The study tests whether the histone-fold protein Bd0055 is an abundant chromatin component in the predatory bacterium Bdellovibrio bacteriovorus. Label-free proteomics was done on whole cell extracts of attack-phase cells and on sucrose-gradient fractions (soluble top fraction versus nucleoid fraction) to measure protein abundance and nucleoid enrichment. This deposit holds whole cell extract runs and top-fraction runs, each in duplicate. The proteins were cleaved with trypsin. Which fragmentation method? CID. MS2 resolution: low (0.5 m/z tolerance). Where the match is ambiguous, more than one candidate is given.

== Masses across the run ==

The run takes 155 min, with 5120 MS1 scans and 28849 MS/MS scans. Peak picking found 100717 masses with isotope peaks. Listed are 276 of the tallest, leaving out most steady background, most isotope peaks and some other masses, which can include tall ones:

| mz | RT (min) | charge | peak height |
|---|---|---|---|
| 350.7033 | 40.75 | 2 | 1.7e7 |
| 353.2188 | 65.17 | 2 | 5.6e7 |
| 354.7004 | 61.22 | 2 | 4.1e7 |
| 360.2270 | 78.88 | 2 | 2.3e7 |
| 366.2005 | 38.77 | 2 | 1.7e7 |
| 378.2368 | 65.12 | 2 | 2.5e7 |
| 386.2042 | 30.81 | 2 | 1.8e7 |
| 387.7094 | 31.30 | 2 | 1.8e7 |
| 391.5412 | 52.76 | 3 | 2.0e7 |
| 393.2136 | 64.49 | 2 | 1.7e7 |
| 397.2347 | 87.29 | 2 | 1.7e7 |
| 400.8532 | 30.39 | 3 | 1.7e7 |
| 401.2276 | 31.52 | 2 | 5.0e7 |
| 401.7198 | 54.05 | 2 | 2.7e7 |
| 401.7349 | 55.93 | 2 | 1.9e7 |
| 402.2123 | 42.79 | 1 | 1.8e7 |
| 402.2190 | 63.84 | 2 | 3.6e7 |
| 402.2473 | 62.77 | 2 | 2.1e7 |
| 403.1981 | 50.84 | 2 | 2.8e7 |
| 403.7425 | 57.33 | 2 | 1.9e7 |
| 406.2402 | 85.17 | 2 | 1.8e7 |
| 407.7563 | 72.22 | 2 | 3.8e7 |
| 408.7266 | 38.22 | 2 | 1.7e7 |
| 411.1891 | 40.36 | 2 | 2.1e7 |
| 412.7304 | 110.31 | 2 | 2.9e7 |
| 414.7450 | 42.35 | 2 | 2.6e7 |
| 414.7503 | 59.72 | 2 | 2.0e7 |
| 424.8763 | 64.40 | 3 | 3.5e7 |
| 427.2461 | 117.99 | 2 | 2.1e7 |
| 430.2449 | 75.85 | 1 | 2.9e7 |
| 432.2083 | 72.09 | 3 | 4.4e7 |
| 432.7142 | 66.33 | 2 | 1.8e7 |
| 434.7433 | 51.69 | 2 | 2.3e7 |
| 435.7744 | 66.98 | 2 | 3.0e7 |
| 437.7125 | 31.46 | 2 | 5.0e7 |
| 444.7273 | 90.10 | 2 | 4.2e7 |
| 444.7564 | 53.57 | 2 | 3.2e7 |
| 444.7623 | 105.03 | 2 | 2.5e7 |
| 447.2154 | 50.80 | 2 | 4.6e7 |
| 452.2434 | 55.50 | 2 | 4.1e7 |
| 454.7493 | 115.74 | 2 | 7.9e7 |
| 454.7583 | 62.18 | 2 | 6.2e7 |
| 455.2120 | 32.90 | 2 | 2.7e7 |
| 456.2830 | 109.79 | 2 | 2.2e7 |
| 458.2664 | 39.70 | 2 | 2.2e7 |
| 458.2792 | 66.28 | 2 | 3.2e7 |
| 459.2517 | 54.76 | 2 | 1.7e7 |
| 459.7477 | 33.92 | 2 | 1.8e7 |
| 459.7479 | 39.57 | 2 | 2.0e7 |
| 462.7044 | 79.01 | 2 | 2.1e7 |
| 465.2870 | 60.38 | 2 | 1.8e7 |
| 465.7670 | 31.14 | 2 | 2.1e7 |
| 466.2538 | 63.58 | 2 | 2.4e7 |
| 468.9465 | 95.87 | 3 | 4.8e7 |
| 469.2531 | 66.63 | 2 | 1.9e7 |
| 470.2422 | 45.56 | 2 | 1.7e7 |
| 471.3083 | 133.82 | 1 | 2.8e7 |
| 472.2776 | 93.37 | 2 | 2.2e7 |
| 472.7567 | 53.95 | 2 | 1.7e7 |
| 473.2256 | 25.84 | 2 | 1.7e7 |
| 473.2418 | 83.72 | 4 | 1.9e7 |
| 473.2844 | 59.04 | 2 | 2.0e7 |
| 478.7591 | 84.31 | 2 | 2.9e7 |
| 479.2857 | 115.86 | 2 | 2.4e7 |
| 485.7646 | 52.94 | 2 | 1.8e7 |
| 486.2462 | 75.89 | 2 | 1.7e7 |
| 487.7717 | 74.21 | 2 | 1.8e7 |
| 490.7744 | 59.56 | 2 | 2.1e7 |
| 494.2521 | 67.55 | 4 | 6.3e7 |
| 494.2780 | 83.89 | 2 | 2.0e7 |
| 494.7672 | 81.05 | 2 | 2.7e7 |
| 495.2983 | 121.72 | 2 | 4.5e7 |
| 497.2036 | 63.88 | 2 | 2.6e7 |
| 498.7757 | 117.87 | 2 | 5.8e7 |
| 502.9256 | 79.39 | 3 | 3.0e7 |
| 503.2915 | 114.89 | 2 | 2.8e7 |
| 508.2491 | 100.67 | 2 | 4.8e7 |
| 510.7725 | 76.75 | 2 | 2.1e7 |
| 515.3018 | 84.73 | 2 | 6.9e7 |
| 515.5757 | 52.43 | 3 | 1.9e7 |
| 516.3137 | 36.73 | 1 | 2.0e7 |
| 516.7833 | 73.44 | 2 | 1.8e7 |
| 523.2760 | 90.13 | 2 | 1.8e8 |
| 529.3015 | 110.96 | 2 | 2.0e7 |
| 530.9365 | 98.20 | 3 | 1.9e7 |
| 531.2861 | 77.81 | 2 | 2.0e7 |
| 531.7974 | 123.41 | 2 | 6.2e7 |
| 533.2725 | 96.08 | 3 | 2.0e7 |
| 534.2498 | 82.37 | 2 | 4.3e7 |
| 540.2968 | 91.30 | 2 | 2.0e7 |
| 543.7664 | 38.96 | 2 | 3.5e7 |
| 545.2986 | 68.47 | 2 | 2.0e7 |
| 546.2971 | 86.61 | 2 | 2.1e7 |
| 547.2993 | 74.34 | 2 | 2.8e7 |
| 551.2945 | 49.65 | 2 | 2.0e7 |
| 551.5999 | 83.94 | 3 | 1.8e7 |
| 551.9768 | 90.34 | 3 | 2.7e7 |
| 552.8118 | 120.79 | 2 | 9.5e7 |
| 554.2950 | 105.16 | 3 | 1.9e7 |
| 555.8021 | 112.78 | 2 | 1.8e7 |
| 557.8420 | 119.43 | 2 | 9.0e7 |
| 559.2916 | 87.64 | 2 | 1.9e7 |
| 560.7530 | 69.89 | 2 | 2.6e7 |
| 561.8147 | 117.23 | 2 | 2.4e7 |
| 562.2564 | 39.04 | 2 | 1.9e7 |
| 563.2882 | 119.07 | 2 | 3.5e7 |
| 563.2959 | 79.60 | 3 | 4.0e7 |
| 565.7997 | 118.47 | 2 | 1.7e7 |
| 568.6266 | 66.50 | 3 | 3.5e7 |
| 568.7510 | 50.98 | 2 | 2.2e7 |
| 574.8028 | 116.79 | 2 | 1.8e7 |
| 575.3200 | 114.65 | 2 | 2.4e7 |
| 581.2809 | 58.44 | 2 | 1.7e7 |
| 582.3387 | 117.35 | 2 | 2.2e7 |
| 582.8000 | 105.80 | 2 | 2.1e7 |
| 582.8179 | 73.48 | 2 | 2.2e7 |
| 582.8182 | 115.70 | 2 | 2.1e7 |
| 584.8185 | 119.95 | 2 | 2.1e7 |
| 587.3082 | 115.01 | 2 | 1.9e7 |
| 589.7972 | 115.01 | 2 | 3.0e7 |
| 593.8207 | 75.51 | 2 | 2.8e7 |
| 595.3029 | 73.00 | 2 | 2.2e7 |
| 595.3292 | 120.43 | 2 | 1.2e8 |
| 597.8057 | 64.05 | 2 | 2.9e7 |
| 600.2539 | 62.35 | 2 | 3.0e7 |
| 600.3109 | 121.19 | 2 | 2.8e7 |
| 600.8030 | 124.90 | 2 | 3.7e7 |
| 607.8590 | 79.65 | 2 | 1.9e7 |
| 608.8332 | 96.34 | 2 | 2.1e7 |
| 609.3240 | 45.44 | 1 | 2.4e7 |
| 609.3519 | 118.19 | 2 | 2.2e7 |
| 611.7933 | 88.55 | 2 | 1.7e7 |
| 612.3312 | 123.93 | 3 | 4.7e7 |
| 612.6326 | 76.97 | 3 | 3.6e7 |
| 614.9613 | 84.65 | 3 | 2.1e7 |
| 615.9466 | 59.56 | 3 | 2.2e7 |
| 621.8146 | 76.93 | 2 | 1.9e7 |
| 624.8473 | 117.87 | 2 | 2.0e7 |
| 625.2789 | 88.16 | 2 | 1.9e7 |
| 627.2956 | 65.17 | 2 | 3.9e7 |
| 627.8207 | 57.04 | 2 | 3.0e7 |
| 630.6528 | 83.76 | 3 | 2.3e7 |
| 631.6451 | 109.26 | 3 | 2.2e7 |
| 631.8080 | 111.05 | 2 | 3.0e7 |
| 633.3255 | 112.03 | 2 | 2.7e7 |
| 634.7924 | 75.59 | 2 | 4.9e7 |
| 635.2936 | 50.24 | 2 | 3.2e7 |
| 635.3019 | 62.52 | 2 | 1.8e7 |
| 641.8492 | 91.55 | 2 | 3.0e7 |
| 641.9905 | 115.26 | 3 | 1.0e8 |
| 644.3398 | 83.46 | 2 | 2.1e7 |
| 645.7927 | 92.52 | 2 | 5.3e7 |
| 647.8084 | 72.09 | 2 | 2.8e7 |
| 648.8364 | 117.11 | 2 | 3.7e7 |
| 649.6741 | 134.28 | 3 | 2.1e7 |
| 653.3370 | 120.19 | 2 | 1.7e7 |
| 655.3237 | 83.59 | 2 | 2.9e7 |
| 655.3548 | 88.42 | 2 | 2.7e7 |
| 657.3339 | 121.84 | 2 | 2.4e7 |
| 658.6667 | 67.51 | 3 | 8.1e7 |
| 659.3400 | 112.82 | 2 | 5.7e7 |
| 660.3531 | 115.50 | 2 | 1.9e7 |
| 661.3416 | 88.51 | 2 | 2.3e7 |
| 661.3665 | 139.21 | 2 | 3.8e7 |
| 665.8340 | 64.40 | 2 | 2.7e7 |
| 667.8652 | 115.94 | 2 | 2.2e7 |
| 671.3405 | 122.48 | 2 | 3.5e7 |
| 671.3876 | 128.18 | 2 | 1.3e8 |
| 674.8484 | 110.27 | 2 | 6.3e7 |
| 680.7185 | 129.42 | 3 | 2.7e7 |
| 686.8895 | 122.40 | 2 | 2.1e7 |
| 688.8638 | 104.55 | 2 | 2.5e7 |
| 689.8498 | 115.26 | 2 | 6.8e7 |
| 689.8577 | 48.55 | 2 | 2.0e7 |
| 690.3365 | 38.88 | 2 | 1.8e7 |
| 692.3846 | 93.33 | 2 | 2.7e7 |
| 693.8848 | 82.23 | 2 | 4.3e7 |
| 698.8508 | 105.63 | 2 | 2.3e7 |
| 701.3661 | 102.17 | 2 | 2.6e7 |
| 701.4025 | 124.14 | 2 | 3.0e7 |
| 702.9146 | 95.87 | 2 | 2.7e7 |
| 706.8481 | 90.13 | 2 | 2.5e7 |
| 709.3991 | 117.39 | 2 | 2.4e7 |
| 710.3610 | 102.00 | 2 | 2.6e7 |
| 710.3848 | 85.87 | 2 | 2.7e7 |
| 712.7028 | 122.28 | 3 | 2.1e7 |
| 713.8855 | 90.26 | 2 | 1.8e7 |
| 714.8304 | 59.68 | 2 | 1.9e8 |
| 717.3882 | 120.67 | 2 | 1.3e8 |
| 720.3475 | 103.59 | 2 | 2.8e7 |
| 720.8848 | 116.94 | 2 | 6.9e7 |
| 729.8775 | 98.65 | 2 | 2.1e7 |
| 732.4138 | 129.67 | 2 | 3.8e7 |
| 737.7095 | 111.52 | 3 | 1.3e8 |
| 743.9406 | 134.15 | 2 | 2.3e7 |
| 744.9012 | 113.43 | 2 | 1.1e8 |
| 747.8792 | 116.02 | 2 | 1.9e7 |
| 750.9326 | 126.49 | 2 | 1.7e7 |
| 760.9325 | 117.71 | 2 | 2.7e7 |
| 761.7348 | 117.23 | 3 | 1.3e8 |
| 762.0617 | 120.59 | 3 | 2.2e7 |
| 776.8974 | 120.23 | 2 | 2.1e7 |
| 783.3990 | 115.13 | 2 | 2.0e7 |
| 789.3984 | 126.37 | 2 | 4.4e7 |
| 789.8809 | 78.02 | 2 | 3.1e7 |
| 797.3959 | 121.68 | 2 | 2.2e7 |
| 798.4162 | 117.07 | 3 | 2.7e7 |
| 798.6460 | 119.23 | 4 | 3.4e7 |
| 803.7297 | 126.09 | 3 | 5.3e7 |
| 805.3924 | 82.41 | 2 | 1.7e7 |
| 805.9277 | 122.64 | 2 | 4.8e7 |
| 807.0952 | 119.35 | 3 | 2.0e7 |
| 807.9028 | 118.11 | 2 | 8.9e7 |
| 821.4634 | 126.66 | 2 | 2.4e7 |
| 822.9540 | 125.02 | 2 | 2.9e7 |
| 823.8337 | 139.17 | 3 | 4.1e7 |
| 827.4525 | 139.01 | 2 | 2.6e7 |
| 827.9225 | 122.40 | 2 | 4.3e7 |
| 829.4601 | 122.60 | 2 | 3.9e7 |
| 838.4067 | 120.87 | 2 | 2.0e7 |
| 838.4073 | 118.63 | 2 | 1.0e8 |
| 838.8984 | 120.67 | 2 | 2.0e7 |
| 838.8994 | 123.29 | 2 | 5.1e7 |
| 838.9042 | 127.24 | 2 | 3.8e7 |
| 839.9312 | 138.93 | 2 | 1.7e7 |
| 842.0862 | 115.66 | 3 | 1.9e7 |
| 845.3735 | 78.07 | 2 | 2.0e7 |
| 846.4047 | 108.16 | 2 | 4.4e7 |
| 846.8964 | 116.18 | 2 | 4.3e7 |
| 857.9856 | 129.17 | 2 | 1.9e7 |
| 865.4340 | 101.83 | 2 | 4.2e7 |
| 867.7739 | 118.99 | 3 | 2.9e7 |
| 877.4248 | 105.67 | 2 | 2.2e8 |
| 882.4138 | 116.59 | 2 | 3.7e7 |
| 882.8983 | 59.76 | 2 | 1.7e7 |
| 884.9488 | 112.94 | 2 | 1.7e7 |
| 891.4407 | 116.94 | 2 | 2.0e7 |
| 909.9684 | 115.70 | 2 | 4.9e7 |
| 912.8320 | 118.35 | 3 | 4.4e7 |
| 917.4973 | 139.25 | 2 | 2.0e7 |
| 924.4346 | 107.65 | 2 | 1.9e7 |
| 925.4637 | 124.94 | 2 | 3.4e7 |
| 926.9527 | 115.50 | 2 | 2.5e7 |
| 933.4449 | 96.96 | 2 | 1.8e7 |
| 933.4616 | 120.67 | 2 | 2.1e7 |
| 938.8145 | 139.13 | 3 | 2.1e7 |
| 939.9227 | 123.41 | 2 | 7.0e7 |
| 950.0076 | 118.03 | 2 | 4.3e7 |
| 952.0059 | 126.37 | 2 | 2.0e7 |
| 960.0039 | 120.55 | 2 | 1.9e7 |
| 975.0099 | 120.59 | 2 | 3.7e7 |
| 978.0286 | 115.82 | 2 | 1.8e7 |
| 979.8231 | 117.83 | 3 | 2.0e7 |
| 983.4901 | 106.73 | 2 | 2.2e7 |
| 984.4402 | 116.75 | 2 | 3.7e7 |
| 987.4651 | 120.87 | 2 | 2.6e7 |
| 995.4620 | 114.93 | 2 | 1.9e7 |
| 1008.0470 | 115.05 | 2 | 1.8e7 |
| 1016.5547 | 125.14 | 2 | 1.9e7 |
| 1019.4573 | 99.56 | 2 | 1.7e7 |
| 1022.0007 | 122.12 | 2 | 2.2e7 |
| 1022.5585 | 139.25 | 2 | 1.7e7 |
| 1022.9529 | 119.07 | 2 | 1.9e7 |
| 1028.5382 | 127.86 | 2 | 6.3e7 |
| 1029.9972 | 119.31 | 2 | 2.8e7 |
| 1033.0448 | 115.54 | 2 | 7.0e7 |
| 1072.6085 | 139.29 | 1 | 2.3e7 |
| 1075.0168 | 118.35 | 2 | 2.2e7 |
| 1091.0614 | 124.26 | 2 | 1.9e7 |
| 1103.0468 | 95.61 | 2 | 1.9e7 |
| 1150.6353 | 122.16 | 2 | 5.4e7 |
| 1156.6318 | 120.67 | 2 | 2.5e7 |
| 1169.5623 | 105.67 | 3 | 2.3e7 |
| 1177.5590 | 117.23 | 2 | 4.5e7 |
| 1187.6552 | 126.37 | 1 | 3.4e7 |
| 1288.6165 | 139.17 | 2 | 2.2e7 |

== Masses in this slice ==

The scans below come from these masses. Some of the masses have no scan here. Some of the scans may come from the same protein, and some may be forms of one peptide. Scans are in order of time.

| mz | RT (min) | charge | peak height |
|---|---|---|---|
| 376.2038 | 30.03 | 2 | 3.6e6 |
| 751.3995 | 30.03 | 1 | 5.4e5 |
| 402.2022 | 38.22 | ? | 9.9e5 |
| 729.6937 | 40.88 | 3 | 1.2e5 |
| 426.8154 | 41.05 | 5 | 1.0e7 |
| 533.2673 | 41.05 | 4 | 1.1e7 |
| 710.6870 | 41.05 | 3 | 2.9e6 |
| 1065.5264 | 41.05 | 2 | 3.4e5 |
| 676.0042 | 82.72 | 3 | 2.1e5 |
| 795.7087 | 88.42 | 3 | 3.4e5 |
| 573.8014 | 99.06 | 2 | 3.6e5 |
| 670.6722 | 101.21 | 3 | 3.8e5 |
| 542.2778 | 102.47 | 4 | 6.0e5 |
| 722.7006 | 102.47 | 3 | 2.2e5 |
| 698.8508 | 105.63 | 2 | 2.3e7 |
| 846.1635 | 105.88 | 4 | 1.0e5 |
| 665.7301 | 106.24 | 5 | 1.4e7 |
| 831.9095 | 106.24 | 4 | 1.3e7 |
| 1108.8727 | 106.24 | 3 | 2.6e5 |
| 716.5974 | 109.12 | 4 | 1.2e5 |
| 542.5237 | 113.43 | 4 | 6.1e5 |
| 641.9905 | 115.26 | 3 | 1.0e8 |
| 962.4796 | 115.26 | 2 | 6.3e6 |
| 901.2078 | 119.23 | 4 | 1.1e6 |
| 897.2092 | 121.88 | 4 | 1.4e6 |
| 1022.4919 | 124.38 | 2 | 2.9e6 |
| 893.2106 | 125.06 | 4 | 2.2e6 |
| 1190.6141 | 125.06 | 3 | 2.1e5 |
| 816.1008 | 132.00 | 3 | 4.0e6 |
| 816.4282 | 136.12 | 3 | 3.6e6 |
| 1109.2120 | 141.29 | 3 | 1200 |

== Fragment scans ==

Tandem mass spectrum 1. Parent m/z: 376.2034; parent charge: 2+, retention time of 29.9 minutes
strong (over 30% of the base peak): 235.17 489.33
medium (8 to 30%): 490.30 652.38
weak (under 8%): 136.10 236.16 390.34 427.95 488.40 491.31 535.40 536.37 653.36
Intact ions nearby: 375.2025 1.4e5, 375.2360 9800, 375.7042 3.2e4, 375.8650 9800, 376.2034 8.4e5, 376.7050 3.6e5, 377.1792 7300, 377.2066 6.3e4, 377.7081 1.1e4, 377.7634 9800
Sequence: VYVEGGK
Estimated probability: 99%
Competing matches: none close
Source protein: Copper-containing nitrite reductase (Bd2608, Q6MK08)
Peaks accounted for: y5 at 489.33, a2 at 235.17, y6 at 652.38, y5 13C at 490.30, y4 at 390.34, Imm-Y at 136.10, y6 13C at 653.36

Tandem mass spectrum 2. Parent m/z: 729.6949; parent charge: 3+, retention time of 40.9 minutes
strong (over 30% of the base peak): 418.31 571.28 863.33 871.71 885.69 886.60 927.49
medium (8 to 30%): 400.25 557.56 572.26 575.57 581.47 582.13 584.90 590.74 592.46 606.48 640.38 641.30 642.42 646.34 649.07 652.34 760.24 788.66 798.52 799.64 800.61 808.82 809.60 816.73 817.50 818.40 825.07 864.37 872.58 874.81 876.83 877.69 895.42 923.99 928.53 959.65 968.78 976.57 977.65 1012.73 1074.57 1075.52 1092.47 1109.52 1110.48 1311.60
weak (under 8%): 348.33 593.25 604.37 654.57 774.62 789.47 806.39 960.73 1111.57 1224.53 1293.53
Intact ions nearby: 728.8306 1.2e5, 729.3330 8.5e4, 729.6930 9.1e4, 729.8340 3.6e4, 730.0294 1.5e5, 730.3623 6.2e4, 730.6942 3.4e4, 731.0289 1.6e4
Sequence: unidentified

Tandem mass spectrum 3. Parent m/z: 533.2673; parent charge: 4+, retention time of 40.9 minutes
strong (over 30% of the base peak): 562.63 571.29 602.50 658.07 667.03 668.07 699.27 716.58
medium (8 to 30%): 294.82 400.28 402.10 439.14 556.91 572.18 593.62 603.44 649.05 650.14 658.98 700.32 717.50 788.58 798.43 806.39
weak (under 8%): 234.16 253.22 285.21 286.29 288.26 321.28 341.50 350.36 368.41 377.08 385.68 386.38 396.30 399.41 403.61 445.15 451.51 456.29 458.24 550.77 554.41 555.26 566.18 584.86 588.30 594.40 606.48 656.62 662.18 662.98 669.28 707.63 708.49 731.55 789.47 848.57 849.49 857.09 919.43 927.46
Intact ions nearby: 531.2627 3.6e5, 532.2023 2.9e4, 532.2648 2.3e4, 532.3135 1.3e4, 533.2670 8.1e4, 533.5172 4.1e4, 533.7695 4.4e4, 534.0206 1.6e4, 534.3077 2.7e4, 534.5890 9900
Sequence: IREGDQVEFHLHNHPSSK
Estimated probability: 99%
Competing matches: none close
Source protein: Copper-containing nitrite reductase (Bd2608, Q6MK08)
Peaks accounted for: y11(2+) at 667.03, y10(2+) at 602.50, b6 at 699.27, b5 at 571.29, y12(2+) at 716.58, b5 13C at 572.18, b6 13C at 700.32, b4-NH3 or y11-H2O(3+) at 439.14, b13(2+) at 788.58, y10(3+) at 402.10, y7 at 806.39, b7 at 798.43, b11(2+) at 662.98, b14(2+) at 857.09, b12(2+) at 731.55, b8 at 927.46, b10(2+) at 606.48, b2-NH3 at 253.22, b4 at 456.29, y3 at 321.28, y2 at 234.16, y8 at 919.43

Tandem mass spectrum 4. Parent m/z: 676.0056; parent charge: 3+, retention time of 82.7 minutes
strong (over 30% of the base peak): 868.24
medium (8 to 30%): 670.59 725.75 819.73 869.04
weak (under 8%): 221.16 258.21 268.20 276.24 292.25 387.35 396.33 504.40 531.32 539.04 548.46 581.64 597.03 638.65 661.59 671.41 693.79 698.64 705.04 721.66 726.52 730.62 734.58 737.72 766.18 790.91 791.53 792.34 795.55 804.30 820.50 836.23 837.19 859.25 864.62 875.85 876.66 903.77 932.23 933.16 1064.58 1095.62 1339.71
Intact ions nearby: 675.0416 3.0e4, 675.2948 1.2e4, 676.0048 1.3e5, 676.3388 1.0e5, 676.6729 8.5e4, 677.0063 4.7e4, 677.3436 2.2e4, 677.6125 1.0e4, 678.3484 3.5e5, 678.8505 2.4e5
Sequence: YGAPGLQPFSM[Oxidation]TK[Carbamidomethyl]AVEEK
Estimated probability: 65%
Competing matches: anything else (prob. 35%)
Source protein: Copper-containing nitrite reductase (Bd2608, Q6MK08), if the peptide is right
Peaks accounted for: y15(2+) at 868.24, y11(2+) at 670.59, y14(2+) at 819.73, y16(2+) at 903.77, b3 at 292.25, b2 at 221.16, y2 at 276.24, y12(2+) at 734.58, y9(2+) at 548.46, y13(2+) at 790.91, y9 at 1095.62

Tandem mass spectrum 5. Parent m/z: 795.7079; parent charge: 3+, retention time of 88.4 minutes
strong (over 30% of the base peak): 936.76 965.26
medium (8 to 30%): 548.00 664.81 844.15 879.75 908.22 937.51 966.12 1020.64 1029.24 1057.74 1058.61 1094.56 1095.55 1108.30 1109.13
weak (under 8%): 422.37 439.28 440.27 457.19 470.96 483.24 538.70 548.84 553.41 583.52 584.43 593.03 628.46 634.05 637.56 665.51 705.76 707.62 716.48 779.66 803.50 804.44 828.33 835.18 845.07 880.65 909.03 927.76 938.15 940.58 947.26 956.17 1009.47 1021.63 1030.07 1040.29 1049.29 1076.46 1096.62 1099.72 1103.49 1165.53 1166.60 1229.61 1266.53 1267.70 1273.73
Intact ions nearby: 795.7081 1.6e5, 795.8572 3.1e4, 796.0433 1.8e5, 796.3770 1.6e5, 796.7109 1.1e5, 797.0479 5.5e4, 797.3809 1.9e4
Sequence: AVTGQGGGAEGSFTAPGHSSTFSFK
Estimated probability: 99%
Competing matches: none close
Source protein: Copper-containing nitrite reductase (Bd2608, Q6MK08)
Peaks accounted for: y20(2+) at 965.26, y19(2+) at 936.76, y23(2+) at 1108.30, y22(2+) at 1057.74, y10 at 1094.56, y16(2+) at 844.15, y10(2+) at 548.00, y18(2+) at 908.22, y10 13C at 1095.55, y17(2+) at 879.75, y21(2+) at 1029.24, y15(2+) at 779.66, y11(2+) at 583.52, y13(2+) at 707.62, y11 at 1165.53, y11 13C at 1166.60, b5 at 457.19, y7 at 803.50, y12(2+) at 634.05, y8(2+) at 470.96, b8 at 628.46

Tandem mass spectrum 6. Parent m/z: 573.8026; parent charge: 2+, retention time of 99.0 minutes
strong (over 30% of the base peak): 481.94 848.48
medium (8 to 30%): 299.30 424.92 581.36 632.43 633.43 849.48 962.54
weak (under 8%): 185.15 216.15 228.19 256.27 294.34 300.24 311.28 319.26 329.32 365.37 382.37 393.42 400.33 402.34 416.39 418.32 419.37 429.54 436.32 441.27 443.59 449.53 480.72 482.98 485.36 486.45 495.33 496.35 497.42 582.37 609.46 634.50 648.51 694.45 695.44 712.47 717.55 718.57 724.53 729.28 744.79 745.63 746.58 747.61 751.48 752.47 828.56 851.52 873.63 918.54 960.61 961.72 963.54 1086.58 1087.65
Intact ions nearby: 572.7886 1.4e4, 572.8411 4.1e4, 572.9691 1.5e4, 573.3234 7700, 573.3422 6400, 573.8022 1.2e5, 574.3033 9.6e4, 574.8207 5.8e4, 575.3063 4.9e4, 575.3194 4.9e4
Sequence: ALNPGLYVYH
Estimated probability: 99%
Competing matches: none close
Source protein: Copper-containing nitrite reductase (Bd2608, Q6MK08)
Peaks accounted for: y8(2+) at 481.94, y7 at 848.48, y7 13C at 849.48, y8 at 962.54, y7(2+) at 424.92, b3 at 299.30, y4 at 581.36, y8 13C at 963.54, y6 at 751.48, y5 at 694.45, b2 at 185.15, y3 at 418.32, y3-H2O at 400.33, b5-NH3 at 436.32, y4 13C at 582.37, b7-NH3 at 712.47, y2 at 319.26, y6 13C at 752.47, y5 13C at 695.44, y3 13C at 419.37

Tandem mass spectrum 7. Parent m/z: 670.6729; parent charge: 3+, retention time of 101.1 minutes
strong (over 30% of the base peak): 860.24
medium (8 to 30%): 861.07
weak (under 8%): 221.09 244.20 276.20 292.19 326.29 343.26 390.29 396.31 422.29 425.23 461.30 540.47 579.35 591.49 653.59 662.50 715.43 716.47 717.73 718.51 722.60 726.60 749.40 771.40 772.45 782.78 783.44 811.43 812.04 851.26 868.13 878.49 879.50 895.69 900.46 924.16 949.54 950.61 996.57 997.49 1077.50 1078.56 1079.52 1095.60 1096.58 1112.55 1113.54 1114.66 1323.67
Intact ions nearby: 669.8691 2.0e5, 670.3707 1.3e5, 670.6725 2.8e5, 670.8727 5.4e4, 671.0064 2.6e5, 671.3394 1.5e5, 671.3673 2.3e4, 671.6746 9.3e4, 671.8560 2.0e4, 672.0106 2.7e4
Sequence: YGAPGLQPFSMTK[Carbamidomethyl]AVEEK
Estimated probability: 70%
Competing matches: anything else (prob. 30%)
Source protein: Copper-containing nitrite reductase (Bd2608, Q6MK08), if the peptide is right
Peaks accounted for: y15(2+) at 860.24, y11(2+) at 662.50, y14(2+) at 811.43, y16(2+) at 895.69, b2 at 221.09, b3 at 292.19, y12(2+) at 726.60, y9 at 1079.52, y11 at 1323.67

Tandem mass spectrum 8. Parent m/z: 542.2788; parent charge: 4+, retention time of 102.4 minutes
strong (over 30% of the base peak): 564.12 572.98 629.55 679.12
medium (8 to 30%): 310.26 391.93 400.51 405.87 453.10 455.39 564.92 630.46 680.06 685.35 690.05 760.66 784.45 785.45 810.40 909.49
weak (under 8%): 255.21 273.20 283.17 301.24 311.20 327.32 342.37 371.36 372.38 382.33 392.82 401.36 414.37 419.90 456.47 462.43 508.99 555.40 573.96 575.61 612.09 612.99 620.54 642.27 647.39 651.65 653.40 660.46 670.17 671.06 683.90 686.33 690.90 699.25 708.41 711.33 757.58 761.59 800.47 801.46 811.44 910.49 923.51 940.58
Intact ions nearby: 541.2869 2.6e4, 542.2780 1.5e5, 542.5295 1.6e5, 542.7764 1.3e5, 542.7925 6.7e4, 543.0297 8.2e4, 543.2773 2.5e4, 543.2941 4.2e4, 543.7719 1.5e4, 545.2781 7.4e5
Sequence: VDREFYVLQSEFYTK[Carbamidomethyl]GK
Estimated probability: 65%
Competing matches: VDREFYVLQSEFYTKGK[Carbamidomethyl] (prob. 5%); anything else (prob. 30%)
Too few site-determining ions to place the modification firmly.
Source protein: Copper-containing nitrite reductase (Bd2608, Q6MK08), if the peptide is right
Peaks accounted for (first sequence): y10(2+) at 629.55, y11(2+) at 679.12, y9(2+) at 572.98, b6 at 810.40, y16(3+) at 690.05, b6(2+) at 405.87, y12(2+) at 760.66, b7(2+) at 455.39, y11(3+) at 453.10, b7 at 909.49, b6 13C at 811.44, b5 at 647.39, b7 13C at 910.49, y5 at 653.40, y6 at 800.47, b12(2+) at 757.58, y6 13C at 801.46

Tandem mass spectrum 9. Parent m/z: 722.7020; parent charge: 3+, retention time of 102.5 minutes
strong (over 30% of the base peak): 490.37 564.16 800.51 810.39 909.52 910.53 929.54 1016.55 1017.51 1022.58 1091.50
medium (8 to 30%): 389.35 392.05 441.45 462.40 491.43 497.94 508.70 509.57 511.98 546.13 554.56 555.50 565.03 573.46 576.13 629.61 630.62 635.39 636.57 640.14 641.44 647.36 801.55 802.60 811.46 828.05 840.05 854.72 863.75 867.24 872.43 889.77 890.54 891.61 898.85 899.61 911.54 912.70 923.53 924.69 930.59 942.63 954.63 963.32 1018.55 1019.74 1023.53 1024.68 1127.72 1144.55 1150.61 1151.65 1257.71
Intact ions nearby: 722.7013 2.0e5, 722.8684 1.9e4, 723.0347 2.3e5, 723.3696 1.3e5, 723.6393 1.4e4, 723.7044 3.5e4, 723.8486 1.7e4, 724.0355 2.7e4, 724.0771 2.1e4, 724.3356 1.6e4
Sequence: VDREFYVLQSEFYTK[Carbamidomethyl]GK
Estimated probability: 65%
Competing matches: VDREFYVLQSEFYTKGK[Carbamidomethyl] (prob. 5%); anything else (prob. 30%)
Too few site-determining ions to place the modification firmly.
Source protein: Copper-containing nitrite reductase (Bd2608, Q6MK08), if the peptide is right
Peaks accounted for (first sequence): b7 at 909.52, y8 at 1016.55, y6 at 800.51, b8 at 1022.58, b6 at 810.39, b7 13C at 910.53, y8 13C at 1017.51, y7 at 929.54, y4 at 490.37, b8 13C at 1023.53, y6 13C at 801.55, y10(2+) at 629.61, b6 13C at 811.46, y14(2+) at 898.85, y7 13C at 930.59, y9 at 1144.55, b8(2+) at 511.98, b9 at 1150.61, y5-H2O at 635.39, b9 13C at 1151.65, b9(2+) at 576.13, b14(2+) or y14-H2O(2+) at 889.77, b5 at 647.36, y3 at 389.35, y4 13C at 491.43, y10 at 1257.71

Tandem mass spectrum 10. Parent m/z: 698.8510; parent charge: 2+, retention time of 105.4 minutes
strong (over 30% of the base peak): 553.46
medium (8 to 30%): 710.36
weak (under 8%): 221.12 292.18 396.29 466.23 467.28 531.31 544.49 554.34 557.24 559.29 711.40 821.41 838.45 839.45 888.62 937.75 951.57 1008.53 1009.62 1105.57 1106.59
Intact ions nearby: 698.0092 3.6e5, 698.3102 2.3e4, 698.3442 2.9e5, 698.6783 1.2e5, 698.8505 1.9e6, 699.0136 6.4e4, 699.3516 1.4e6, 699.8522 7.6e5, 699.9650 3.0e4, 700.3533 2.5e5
Sequence: YGAPGLQPFSMTK
Estimated probability: 99%
Competing matches: none close
Source protein: Copper-containing nitrite reductase (Bd2608, Q6MK08)
Peaks accounted for: y10(2+) at 553.46, y6 at 710.36, y10 at 1105.57, y7 at 838.45, y6 13C at 711.40, y10 13C at 1106.59, y7-NH3 at 821.41, b6 at 559.29, y9 at 1008.53, y10-H2O(2+) at 544.49, y8 at 951.57, y7 13C at 839.45, y9 13C at 1009.62, y4 at 466.23, b2 at 221.12, b3 at 292.18

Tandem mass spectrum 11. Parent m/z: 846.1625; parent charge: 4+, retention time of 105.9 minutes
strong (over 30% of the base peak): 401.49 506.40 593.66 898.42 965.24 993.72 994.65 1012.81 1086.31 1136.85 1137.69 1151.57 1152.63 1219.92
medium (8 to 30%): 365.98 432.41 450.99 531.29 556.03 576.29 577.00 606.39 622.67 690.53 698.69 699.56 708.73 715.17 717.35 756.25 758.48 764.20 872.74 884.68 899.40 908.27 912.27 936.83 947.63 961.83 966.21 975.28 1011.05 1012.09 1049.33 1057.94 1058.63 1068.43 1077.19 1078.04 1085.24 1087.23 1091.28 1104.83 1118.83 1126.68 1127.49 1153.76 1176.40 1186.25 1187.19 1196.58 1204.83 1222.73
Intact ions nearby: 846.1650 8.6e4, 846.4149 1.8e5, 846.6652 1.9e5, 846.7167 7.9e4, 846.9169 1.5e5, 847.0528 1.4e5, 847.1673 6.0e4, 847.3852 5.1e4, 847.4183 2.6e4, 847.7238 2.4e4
Sequence: LPHNIDLHAVTGQGGGAEGSFTAPGH[Carbamidomethyl]SSTFSFK
Estimated probability: 25%
Competing matches: LPHNIDLHAVTGQGGGAEGSFTAPGHSSTFSFK[Carbamidomethyl] (prob. 5%); anything else (prob. 70%)
Too few site-determining ions to place the modification firmly.
Source protein: Copper-containing nitrite reductase (Bd2608, Q6MK08), if the peptide is right
Peaks accounted for (first sequence): y20(2+) at 993.72, y27(3+) at 898.42, y23(2+) at 1136.85, y22(2+) at 1086.31, y10 at 1151.57, y10 13C at 1152.63, y19(2+) at 965.24, b9(2+) at 506.40, y18(2+) or y28(3+) at 936.83, y21(2+) or y31(3+) at 1057.94, y11 at 1222.73, b10(2+) at 556.03, y24(2+) at 1186.25, y16(2+) at 872.74, y17(2+) at 908.27, b20-H2O(2+) at 947.63, b11(2+) at 606.39, b18(2+) at 884.68

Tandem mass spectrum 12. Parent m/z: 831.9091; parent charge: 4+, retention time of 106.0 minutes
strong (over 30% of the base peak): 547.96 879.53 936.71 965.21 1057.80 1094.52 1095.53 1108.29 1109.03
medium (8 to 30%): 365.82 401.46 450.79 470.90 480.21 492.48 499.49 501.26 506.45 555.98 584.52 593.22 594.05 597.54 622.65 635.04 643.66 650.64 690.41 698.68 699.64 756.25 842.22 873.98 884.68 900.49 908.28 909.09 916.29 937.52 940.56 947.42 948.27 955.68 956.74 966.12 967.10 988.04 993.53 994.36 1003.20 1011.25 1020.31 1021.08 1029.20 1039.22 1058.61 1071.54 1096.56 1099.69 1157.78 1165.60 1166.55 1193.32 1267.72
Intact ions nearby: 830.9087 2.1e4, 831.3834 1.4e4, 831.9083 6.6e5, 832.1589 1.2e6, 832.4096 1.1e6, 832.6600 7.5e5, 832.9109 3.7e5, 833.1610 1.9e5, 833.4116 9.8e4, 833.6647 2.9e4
Relative to scan 5, this peptide measures about 939.51 Da heavier. Shared peaks include scan 5's y11, y17(2+), y18(2+), y19(2+), y20(2+), y21(2+), y22(2+) and y23(2+).
Sequence: LPHNIDLHAVTGQGGGAEGSFTAPGHSSTFSFK
Estimated probability: 99%
Competing matches: none close
Source protein: Copper-containing nitrite reductase (Bd2608, Q6MK08)
Peaks accounted for: y10 at 1094.52, y23(2+) at 1108.29, y20(2+) at 965.21, y17(2+) at 879.53, y22(2+) at 1057.80, y10(2+) at 547.96, y10 13C at 1095.53, y19(2+) at 936.71, b9-H2O or y30(3+) at 993.53, b9(2+) at 506.45, y24(2+) at 1157.78, b6 at 690.41, b10(2+) at 555.98, b25(2+) or y25(2+) at 1193.32, b8(2+) or y8(2+) at 470.90, y18(2+) at 908.28, b8 or y8 at 940.56, b18(2+) at 884.68, y11 at 1165.60, y21(2+) at 1029.20, b12(2+) at 635.04, b22-H2O(2+) or y32(3+) at 1071.54, y11 13C at 1166.55

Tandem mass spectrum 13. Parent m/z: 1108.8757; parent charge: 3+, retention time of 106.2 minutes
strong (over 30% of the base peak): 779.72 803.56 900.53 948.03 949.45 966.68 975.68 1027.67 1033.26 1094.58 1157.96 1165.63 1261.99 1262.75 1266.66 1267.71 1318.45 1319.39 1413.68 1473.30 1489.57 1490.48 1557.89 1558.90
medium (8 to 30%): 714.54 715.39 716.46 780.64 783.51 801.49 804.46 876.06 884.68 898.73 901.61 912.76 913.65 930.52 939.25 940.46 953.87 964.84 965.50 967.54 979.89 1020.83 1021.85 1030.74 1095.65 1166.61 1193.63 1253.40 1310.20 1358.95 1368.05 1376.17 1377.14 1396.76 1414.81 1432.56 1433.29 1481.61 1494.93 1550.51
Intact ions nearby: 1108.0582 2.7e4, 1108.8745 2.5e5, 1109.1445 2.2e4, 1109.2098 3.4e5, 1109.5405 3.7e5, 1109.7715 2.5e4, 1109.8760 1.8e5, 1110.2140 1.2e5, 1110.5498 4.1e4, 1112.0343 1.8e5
The same neutral mass as scan 12, in a different charge state and at about the same time. Recurring here: that scan's b18(2+), y10, y11 and y24(2+).
Sequence: LPHNIDLHAVTGQGGGAEGSFTAPGHSSTFSFK
Estimated probability: 90%
Competing matches: none close
Source protein: Copper-containing nitrite reductase (Bd2608, Q6MK08)
Peaks accounted for: y26(2+) or b26(2+) at 1261.99, y15 or y31(2+) at 1557.89, y7 or b7 at 803.56, y11 at 1165.63, y30(2+) at 1489.57, y27(2+) at 1318.45, y12 at 1266.66, y24(2+) at 1157.96, y15(2+) at 779.72, y10 at 1094.58, y13 at 1413.68, y12 13C at 1267.71, y29(2+) at 1432.56, y10 13C at 1095.65, y13 13C at 1414.81, y8 or b8 at 940.46, y11 13C at 1166.61, b18(2+) at 884.68, b13 at 1396.76

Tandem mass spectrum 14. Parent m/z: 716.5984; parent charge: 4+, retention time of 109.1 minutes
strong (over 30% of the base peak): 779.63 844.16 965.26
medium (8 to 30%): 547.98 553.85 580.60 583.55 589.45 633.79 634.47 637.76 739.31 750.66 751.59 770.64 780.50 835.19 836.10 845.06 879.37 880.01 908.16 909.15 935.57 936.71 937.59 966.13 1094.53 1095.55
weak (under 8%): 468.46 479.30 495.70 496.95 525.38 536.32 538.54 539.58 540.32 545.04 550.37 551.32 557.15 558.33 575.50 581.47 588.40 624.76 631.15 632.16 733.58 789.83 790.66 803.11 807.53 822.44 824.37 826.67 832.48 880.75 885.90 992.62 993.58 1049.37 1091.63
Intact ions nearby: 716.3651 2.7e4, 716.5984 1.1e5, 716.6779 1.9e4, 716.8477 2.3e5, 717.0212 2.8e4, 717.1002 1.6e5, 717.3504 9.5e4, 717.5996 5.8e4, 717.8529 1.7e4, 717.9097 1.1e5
Compared with scan 13, the neutral mass is about 461.24 Da lighter. Shared peaks include scan 13's y10 and y15(2+). Shifted by that mass: scan 13's b13 to 935.57 (b9 here).
Sequence: IDLHAVTGQGGGAEGSFTAPGHSSTFSFK
Estimated probability: 99%
Competing matches: none close
Source protein: Copper-containing nitrite reductase (Bd2608, Q6MK08)
Peaks accounted for: y15(2+) at 779.63, y16(2+) at 844.16, y20(2+) at 965.26, y18(2+) at 908.16, y19(2+) at 936.71, y10(2+) at 547.98, b7 or y14(2+) at 750.66, b9 at 935.57, y11(2+) at 583.55, b12(2+) at 553.85, b13(2+) at 589.45, y10 at 1094.53, y17(2+) or y27(3+) at 879.37, y23(3+) at 739.31, y10 13C at 1095.55, b5 at 550.37, b8 at 807.53, b10 at 992.62, b4 at 479.30

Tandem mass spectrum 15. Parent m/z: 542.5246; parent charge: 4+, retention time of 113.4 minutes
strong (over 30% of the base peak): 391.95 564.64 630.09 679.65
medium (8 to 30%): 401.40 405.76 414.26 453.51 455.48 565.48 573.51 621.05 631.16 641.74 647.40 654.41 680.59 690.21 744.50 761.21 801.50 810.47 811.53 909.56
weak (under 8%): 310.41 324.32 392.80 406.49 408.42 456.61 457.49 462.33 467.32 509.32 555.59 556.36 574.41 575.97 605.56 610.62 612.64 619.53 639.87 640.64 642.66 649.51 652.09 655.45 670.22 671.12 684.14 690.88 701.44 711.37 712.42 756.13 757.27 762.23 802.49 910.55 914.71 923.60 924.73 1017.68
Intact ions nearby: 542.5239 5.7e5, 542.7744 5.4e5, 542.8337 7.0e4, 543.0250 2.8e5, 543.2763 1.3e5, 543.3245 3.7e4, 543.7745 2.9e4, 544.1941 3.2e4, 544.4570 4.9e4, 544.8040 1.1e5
Sequence: VDREFYVLQSEFYTK[Carboxymethyl]GK
Estimated probability: 65%
Competing matches: VDREFYVLQSEFYTKGK[Carboxymethyl] (prob. 5%); anything else (prob. 30%)
Too few site-determining ions to place the modification firmly.
Source protein: Copper-containing nitrite reductase (Bd2608, Q6MK08), if the peptide is right
Peaks accounted for (first sequence): y10(2+) at 630.09, y11(2+) at 679.65, y9(2+) at 573.51, b6 at 810.47, y16(3+) at 690.21, b7(2+) at 455.48, y12(2+) at 761.21, b7 at 909.56, y11(3+) at 453.51, b6(2+) at 405.76, b6 13C at 811.53, y6 at 801.50, y5 at 654.41, b5 at 647.40, y6(2+) at 401.40, y10-H2O(2+) at 621.05, b9(2+) at 575.97, b7 13C at 910.55, y6 13C at 802.49, y5 13C at 655.45, y8 at 1017.68, y8(2+) at 509.32

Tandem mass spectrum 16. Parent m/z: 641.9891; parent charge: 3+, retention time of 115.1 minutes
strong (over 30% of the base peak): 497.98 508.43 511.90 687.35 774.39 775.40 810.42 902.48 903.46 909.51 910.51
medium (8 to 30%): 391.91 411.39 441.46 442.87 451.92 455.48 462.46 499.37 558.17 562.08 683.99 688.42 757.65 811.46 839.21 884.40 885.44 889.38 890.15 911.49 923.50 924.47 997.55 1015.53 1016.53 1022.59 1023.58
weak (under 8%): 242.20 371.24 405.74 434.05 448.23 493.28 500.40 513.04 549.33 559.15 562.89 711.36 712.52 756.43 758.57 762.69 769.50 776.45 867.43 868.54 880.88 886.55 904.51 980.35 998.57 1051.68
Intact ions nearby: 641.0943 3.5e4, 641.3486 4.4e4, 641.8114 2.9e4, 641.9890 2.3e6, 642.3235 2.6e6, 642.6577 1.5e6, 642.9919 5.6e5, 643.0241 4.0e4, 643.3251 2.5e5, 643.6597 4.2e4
Sequence: VDREFYVLQSEFYTK
Estimated probability: 99%
Competing matches: none close
Source protein: Copper-containing nitrite reductase (Bd2608, Q6MK08)
Peaks accounted for: y6 at 774.39, y7 at 902.48, b7 at 909.51, b8(2+) at 511.90, b6 at 810.42, y8(2+) at 508.43, y6 13C at 775.40, b7 13C at 910.51, y7 13C at 903.46, y5 at 687.35, y8-H2O(2+) at 499.37, y7-H2O(2+) at 442.87, y9(2+) or y4 at 558.17, b7(2+) at 455.48, b8 at 1022.59, b13(2+) at 839.21, y7-H2O at 884.40, y8 at 1015.53, y7(2+) at 451.92, b6 13C at 811.46, b12(2+) at 757.65, b8 13C at 1023.58, y8 13C at 1016.53, b11(2+) at 683.99, y5 13C at 688.42, b14(2+) at 889.38, y3 at 411.39, y8-H2O at 997.55, y6-H2O at 756.43, b6(2+) at 405.74, b3 at 371.24

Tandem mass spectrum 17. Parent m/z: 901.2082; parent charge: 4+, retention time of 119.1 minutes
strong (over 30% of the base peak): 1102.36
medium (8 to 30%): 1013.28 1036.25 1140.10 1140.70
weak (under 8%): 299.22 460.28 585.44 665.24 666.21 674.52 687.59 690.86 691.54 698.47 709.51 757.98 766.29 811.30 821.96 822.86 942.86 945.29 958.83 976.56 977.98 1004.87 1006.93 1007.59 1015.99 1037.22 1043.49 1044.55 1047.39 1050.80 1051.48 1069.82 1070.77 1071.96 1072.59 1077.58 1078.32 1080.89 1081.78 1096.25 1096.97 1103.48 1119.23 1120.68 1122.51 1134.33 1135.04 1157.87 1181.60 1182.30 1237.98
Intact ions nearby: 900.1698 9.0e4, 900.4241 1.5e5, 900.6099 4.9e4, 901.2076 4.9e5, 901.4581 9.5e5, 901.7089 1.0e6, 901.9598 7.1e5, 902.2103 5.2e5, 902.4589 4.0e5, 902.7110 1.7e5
Sequence: ALNPGLYVYHC[Carbamidomethyl]ATAPVGM[Oxidation]HIANGM[Oxidation]YGLILVEPK
Estimated probability: 98%
Competing matches: none close
Source protein: Copper-containing nitrite reductase (Bd2608, Q6MK08)
Peaks accounted for: y30(3+) at 1102.36, y31(3+) at 1140.10, y19(2+) at 1036.25, y27(3+) at 1013.28, y29(3+) at 1069.82, y28(3+) at 1050.80

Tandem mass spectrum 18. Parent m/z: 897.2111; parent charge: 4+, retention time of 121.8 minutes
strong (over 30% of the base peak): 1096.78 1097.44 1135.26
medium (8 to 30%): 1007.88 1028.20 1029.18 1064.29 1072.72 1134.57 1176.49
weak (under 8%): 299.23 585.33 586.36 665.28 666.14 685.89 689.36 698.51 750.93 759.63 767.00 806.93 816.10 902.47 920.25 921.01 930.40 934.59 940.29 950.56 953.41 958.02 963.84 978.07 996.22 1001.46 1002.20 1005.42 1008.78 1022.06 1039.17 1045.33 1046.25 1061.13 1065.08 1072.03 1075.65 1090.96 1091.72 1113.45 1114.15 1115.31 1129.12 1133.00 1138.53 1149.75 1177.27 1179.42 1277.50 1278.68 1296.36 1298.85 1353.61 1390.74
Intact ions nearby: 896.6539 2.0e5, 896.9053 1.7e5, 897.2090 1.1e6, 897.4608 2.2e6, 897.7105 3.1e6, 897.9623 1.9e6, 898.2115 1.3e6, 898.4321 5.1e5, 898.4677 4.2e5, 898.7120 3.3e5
Compared with scan 17, this peptide measures about 15.99 Da lighter. Moved by the same mass, divided by the ion's charge: that scan's y19(2+) to 1028.20, y27(3+) to 1007.88, y28(3+) to 1045.33, y30(3+) to 1096.78, y31(3+) to 1134.57.
Sequence: ALNPGLYVYHC[Carbamidomethyl]ATAPVGM[Oxidation]HIANGMYGLILVEPK
Estimated probability: 55%
Competing matches: ALNPGLYVYHC[Carbamidomethyl]ATAPVGMHIANGM[Oxidation]YGLILVEPK (prob. 45%)
Too few site-determining ions to place the modification firmly.
Source protein: Copper-containing nitrite reductase (Bd2608, Q6MK08)
Peaks accounted for (first sequence): y30(3+) at 1096.78, y19(2+) at 1028.20, y27(3+) at 1007.88, y31(3+) at 1134.57, y21(2+) at 1114.15, y5 at 585.33, y6 at 698.51, y28(3+) at 1045.33

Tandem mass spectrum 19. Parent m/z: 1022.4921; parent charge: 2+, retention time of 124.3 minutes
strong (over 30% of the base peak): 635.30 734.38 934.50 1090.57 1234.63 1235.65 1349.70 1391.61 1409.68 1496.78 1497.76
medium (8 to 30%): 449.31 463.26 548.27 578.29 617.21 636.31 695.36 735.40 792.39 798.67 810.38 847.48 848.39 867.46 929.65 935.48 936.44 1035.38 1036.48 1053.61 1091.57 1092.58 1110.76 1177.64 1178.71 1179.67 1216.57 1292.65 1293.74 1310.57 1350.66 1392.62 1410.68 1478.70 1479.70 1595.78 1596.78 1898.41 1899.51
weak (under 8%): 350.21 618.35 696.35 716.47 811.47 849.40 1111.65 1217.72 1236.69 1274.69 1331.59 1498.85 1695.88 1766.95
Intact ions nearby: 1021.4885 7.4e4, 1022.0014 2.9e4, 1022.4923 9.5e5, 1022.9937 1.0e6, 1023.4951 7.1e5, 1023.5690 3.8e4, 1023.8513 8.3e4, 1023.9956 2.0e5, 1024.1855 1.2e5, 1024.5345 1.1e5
Sequence: ADYVVFN[Deamidated]GSVGSLVGDNAMK
Estimated probability: 99%
Competing matches: none close
Source protein: Copper-containing nitrite reductase (Bd2608, Q6MK08)
Peaks accounted for: y6 at 635.30, y13 at 1234.63, y15 at 1496.78, y7 at 734.38, b14 at 1409.68, y9 at 934.50, y14 at 1349.70, y11 at 1090.57, y13 13C at 1235.65, y15 13C at 1497.76, b14-H2O at 1391.61, b14 13C at 1410.68, b5 at 548.27, b9-H2O at 936.44, b7 at 810.38, y8 at 847.48, y14 13C at 1350.66, y6 13C at 636.31, y12 at 1177.64, y7 13C at 735.40, y16 13C at 1596.78, y16 at 1595.78, y11 13C at 1091.57, b14-H2O 13C at 1392.62, y12 13C at 1178.71, b13 at 1310.57, y9 13C at 935.48, b13-H2O at 1292.65, b6 at 695.36, y5 at 578.29, b4 at 449.31, y4 at 463.26, y6-H2O at 617.21, b13-H2O 13C at 1293.74, y18(2+) at 929.65, b8 at 867.46, y8 13C at 848.39, b10 at 1053.61, y15-NH3 at 1479.70, y13-H2O at 1216.57, b7-H2O at 792.39, y16(2+) at 798.67, y15-H2O at 1478.70, y7-H2O at 716.47, b18 at 1766.95, y13-H2O 13C at 1217.72, b17 at 1695.88, b6 13C at 696.35, b3 at 350.21, y14-H2O at 1331.59, b7 13C at 811.47

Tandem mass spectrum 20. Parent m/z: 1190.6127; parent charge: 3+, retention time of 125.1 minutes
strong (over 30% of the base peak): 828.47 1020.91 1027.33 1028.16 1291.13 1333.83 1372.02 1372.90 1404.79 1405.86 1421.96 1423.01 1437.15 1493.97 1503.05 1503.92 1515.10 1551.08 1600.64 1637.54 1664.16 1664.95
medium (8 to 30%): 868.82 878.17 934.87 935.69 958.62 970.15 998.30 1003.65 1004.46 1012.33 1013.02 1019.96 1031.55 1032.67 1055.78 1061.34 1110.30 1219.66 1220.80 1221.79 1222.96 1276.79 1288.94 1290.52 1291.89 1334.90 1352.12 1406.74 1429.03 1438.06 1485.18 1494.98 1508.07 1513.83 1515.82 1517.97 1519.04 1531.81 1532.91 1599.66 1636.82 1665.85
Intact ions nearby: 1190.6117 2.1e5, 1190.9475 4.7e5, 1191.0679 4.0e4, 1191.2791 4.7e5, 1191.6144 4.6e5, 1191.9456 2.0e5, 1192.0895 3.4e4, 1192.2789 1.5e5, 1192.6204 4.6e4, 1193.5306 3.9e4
Sequence: ALNPGLYVYHC[Carbamidomethyl]ATAPVGMHIANGMYGLILVEPK
Estimated probability: 99%
Competing matches: none close
Source protein: Copper-containing nitrite reductase (Bd2608, Q6MK08)
Peaks accounted for: b19(2+) at 1027.33, y13 at 1404.79, y25(2+) at 1372.02, b31(2+) at 1664.16, y13 13C at 1405.86, y12 at 1333.83, y27(2+) at 1503.05, b8 at 828.47, b27(2+) at 1437.15, y19(2+) at 1019.96, b14 at 1531.81, b30(2+) at 1599.66, y14 at 1517.97, y11 at 1219.66, y30(2+) or y15-H2O at 1636.82, y9 at 1031.55, y20(2+) at 1055.78, b14 13C at 1532.91, y8 at 868.82, b14-H2O at 1513.83, y24(2+) at 1290.52, y23(2+) at 1221.79, y12 13C at 1334.90, y11 13C at 1220.80, y14 13C at 1519.04, b18(2+) at 958.62, y9 13C at 1032.67, b25(2+) at 1352.12

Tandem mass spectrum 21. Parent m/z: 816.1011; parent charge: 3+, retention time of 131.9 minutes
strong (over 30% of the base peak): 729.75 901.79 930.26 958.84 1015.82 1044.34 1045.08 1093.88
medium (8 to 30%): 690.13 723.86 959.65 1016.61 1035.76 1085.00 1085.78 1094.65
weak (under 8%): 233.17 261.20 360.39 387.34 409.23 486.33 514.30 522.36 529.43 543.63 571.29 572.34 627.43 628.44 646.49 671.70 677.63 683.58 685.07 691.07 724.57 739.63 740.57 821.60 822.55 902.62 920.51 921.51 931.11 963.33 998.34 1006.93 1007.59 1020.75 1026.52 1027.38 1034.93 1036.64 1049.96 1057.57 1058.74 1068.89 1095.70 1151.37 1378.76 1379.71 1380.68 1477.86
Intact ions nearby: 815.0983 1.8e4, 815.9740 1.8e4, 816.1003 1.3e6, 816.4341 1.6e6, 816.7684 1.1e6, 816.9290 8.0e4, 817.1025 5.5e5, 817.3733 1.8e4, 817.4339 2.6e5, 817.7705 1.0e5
Sequence: LFVGNGGPNLVSSFHVIGEIFDK
Estimated probability: 99%
Competing matches: none close
Source protein: Copper-containing nitrite reductase (Bd2608, Q6MK08)
Peaks accounted for: y20(2+) at 1044.34, y21(2+) at 1093.88, y18(2+) at 958.84, y21(3+) at 729.75, y16(2+) at 901.79, y17(2+) at 930.26, y19(2+) at 1015.82, y21-NH3(3+) or y21-H2O(3+) at 723.86, y12(2+) at 690.13, y13(2+) at 739.63, y19(3+) at 677.63, b2 at 261.20, y8 at 920.51, y12 at 1378.76, y12 13C at 1379.71, y4 at 522.36, y7 at 821.60, b7-NH3 at 628.44, b6-NH3 at 571.29, b5-NH3 at 514.30, y8 13C at 921.51, a2 at 233.17, y9(2+) at 529.43, y9 at 1057.57, y11(2+) at 646.49, y9 13C at 1058.74, y13 at 1477.86

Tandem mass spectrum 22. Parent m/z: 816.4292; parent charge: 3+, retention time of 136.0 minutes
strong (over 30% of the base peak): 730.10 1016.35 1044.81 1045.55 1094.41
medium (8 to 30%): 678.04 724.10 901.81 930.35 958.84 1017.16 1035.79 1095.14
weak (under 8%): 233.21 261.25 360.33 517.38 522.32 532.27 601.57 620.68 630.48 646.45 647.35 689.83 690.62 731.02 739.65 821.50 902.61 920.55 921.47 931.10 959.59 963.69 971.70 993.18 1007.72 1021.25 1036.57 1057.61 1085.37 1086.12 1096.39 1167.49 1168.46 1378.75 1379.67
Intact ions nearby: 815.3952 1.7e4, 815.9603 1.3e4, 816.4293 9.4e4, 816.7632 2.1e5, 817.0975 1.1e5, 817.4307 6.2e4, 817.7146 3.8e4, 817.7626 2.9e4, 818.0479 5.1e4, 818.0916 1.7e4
Compared with scan 21, the neutral mass is about 0.98 Da heavier. Recurring here: that scan's y12(2+), y13(2+), y16(2+), y17(2+), y18(2+), y19(3+), y20(2+) and y21(3+).
Sequence: LFVGN[Deamidated]GGPNLVSSFHVIGEIFDK
Estimated probability: 70%
Competing matches: LFVGNGGPN[Deamidated]LVSSFHVIGEIFDK (prob. 15%)
Too few site-determining ions to place the modification firmly.
Source protein: Copper-containing nitrite reductase (Bd2608, Q6MK08)
Peaks accounted for (first sequence): y20(2+) at 1044.81, y21(2+) at 1094.41, y21(3+) at 730.10, y19(2+) at 1016.35, y18(2+) at 958.84, y17(2+) at 930.35, y16(2+) at 901.81, y19(3+) at 678.04, y20-H2O(2+) at 1035.79, y21-H2O(3+) or y21-NH3(3+) at 724.10, y13(2+) at 739.65, b2 at 261.25, y12(2+) at 689.83, y12 at 1378.75, y7 at 821.50, y12 13C at 1379.67

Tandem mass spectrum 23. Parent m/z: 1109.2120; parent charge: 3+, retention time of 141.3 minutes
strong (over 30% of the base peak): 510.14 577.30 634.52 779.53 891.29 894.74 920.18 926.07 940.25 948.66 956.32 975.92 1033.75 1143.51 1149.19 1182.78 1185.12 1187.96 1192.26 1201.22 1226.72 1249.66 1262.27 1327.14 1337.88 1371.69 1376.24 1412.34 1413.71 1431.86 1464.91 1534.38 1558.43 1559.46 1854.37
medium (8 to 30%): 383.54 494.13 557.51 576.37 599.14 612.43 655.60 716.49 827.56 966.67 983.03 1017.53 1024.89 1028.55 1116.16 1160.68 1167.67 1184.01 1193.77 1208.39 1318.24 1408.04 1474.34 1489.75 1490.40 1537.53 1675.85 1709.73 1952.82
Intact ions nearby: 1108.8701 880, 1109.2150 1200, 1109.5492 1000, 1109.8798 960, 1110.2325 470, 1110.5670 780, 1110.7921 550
Sequence: LPHNIDLHAVTGQGGGAEGSFTAPGHSSTFSFK as its M+1 isotope
Estimated probability: 65%
Competing matches: LPHN[Deamidated]IDLHAVTGQGGGAEGSFTAPGHSSTFSFK (prob. 5%); LPHNIDLHAVTGQ[Deamidated]GGGAEGSFTAPGHSSTFSFK (prob. 5%); anything else (prob. 25%)
Source protein: Copper-containing nitrite reductase (Bd2608, Q6MK08), if the peptide is right
Peaks accounted for (first sequence): y8 or b8 at 940.25, y29(2+) at 1431.86, b20(2+) at 956.32, y13 at 1413.71, y27(2+) at 1318.24, y6 at 716.49, b23(2+) at 1116.16

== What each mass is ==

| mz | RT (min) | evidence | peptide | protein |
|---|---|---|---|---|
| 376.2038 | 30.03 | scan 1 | VYVEGGK | Copper-containing nitrite reductase (Q6MK08) |
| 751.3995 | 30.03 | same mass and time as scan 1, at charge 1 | VYVEGGK | Copper-containing nitrite reductase (Q6MK08) |
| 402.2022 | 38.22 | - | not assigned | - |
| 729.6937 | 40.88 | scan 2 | not assigned | - |
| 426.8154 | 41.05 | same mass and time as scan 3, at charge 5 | IREGDQVEFHLHNHPSSK | Copper-containing nitrite reductase (Q6MK08) |
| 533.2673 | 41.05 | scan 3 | IREGDQVEFHLHNHPSSK | Copper-containing nitrite reductase (Q6MK08) |
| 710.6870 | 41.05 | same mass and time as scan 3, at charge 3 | IREGDQVEFHLHNHPSSK | Copper-containing nitrite reductase (Q6MK08) |
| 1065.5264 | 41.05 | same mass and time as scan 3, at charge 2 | IREGDQVEFHLHNHPSSK | Copper-containing nitrite reductase (Q6MK08) |
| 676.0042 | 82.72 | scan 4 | YGAPGLQPFSM[Oxidation]TK[Carbamidomethyl]AVEEK (uncertain) | Copper-containing nitrite reductase (Q6MK08), if the peptide is right |
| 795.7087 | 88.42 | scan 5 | AVTGQGGGAEGSFTAPGHSSTFSFK | Copper-containing nitrite reductase (Q6MK08) |
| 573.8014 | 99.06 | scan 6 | ALNPGLYVYH | Copper-containing nitrite reductase (Q6MK08) |
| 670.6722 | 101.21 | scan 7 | YGAPGLQPFSMTK[Carbamidomethyl]AVEEK (uncertain) | Copper-containing nitrite reductase (Q6MK08), if the peptide is right |
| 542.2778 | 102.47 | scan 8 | VDREFYVLQSEFYTK[Carbamidomethyl]GK (uncertain) | Copper-containing nitrite reductase (Q6MK08), if the peptide is right |
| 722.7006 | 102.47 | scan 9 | VDREFYVLQSEFYTK[Carbamidomethyl]GK (uncertain) | Copper-containing nitrite reductase (Q6MK08), if the peptide is right |
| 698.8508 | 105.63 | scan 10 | YGAPGLQPFSMTK | Copper-containing nitrite reductase (Q6MK08) |
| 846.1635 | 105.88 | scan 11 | LPHNIDLHAVTGQGGGAEGSFTAPGH[Carbamidomethyl]SSTFSFK (only a guess) | Copper-containing nitrite reductase (Q6MK08), if the peptide is right |
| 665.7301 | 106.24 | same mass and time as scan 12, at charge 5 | LPHNIDLHAVTGQGGGAEGSFTAPGHSSTFSFK | Copper-containing nitrite reductase (Q6MK08) |
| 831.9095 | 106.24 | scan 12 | LPHNIDLHAVTGQGGGAEGSFTAPGHSSTFSFK | Copper-containing nitrite reductase (Q6MK08) |
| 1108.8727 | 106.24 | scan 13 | LPHNIDLHAVTGQGGGAEGSFTAPGHSSTFSFK | Copper-containing nitrite reductase (Q6MK08) |
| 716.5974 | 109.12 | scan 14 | IDLHAVTGQGGGAEGSFTAPGHSSTFSFK | Copper-containing nitrite reductase (Q6MK08) |
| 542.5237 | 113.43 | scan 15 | VDREFYVLQSEFYTK[Carboxymethyl]GK (uncertain) | Copper-containing nitrite reductase (Q6MK08), if the peptide is right |
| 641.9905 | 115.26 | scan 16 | VDREFYVLQSEFYTK | Copper-containing nitrite reductase (Q6MK08) |
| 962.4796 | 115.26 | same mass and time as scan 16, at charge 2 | VDREFYVLQSEFYTK | Copper-containing nitrite reductase (Q6MK08) |
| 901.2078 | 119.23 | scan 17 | ALNPGLYVYHC[Carbamidomethyl]ATAPVGM[Oxidation]HIANGM[Oxidation]YGLILVEPK | Copper-containing nitrite reductase (Q6MK08) |
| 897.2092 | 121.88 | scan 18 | ALNPGLYVYHC[Carbamidomethyl]ATAPVGM[Oxidation]HIANGMYGLILVEPK (site uncertain) | Copper-containing nitrite reductase (Q6MK08) |
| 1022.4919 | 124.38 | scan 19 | ADYVVFN[Deamidated]GSVGSLVGDNAMK | Copper-containing nitrite reductase (Q6MK08) |
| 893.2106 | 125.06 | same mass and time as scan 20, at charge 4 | ALNPGLYVYHC[Carbamidomethyl]ATAPVGMHIANGMYGLILVEPK | Copper-containing nitrite reductase (Q6MK08) |
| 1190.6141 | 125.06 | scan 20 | ALNPGLYVYHC[Carbamidomethyl]ATAPVGMHIANGMYGLILVEPK | Copper-containing nitrite reductase (Q6MK08) |
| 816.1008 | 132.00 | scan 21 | LFVGNGGPNLVSSFHVIGEIFDK | Copper-containing nitrite reductase (Q6MK08) |
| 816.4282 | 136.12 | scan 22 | LFVGN[Deamidated]GGPNLVSSFHVIGEIFDK (site uncertain) | Copper-containing nitrite reductase (Q6MK08) |
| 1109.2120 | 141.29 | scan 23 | LPHNIDLHAVTGQGGGAEGSFTAPGHSSTFSFK as its M+1 isotope (uncertain) | Copper-containing nitrite reductase (Q6MK08), if the peptide is right |

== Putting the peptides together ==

- Scans 1, 3, 5, 6, 10, 12, 13, 14, 16, 17, 18, 19, 20, 21 and 22: 11 peptides of Copper-containing nitrite reductase (Bd2608, Q6MK08). These scans cover residues 89-172, 178-192, 195-207, 213-232 and 241-270 of its 471 residues. Scans 4, 7, 8, 9, 11, 15 and 23 may belong here too.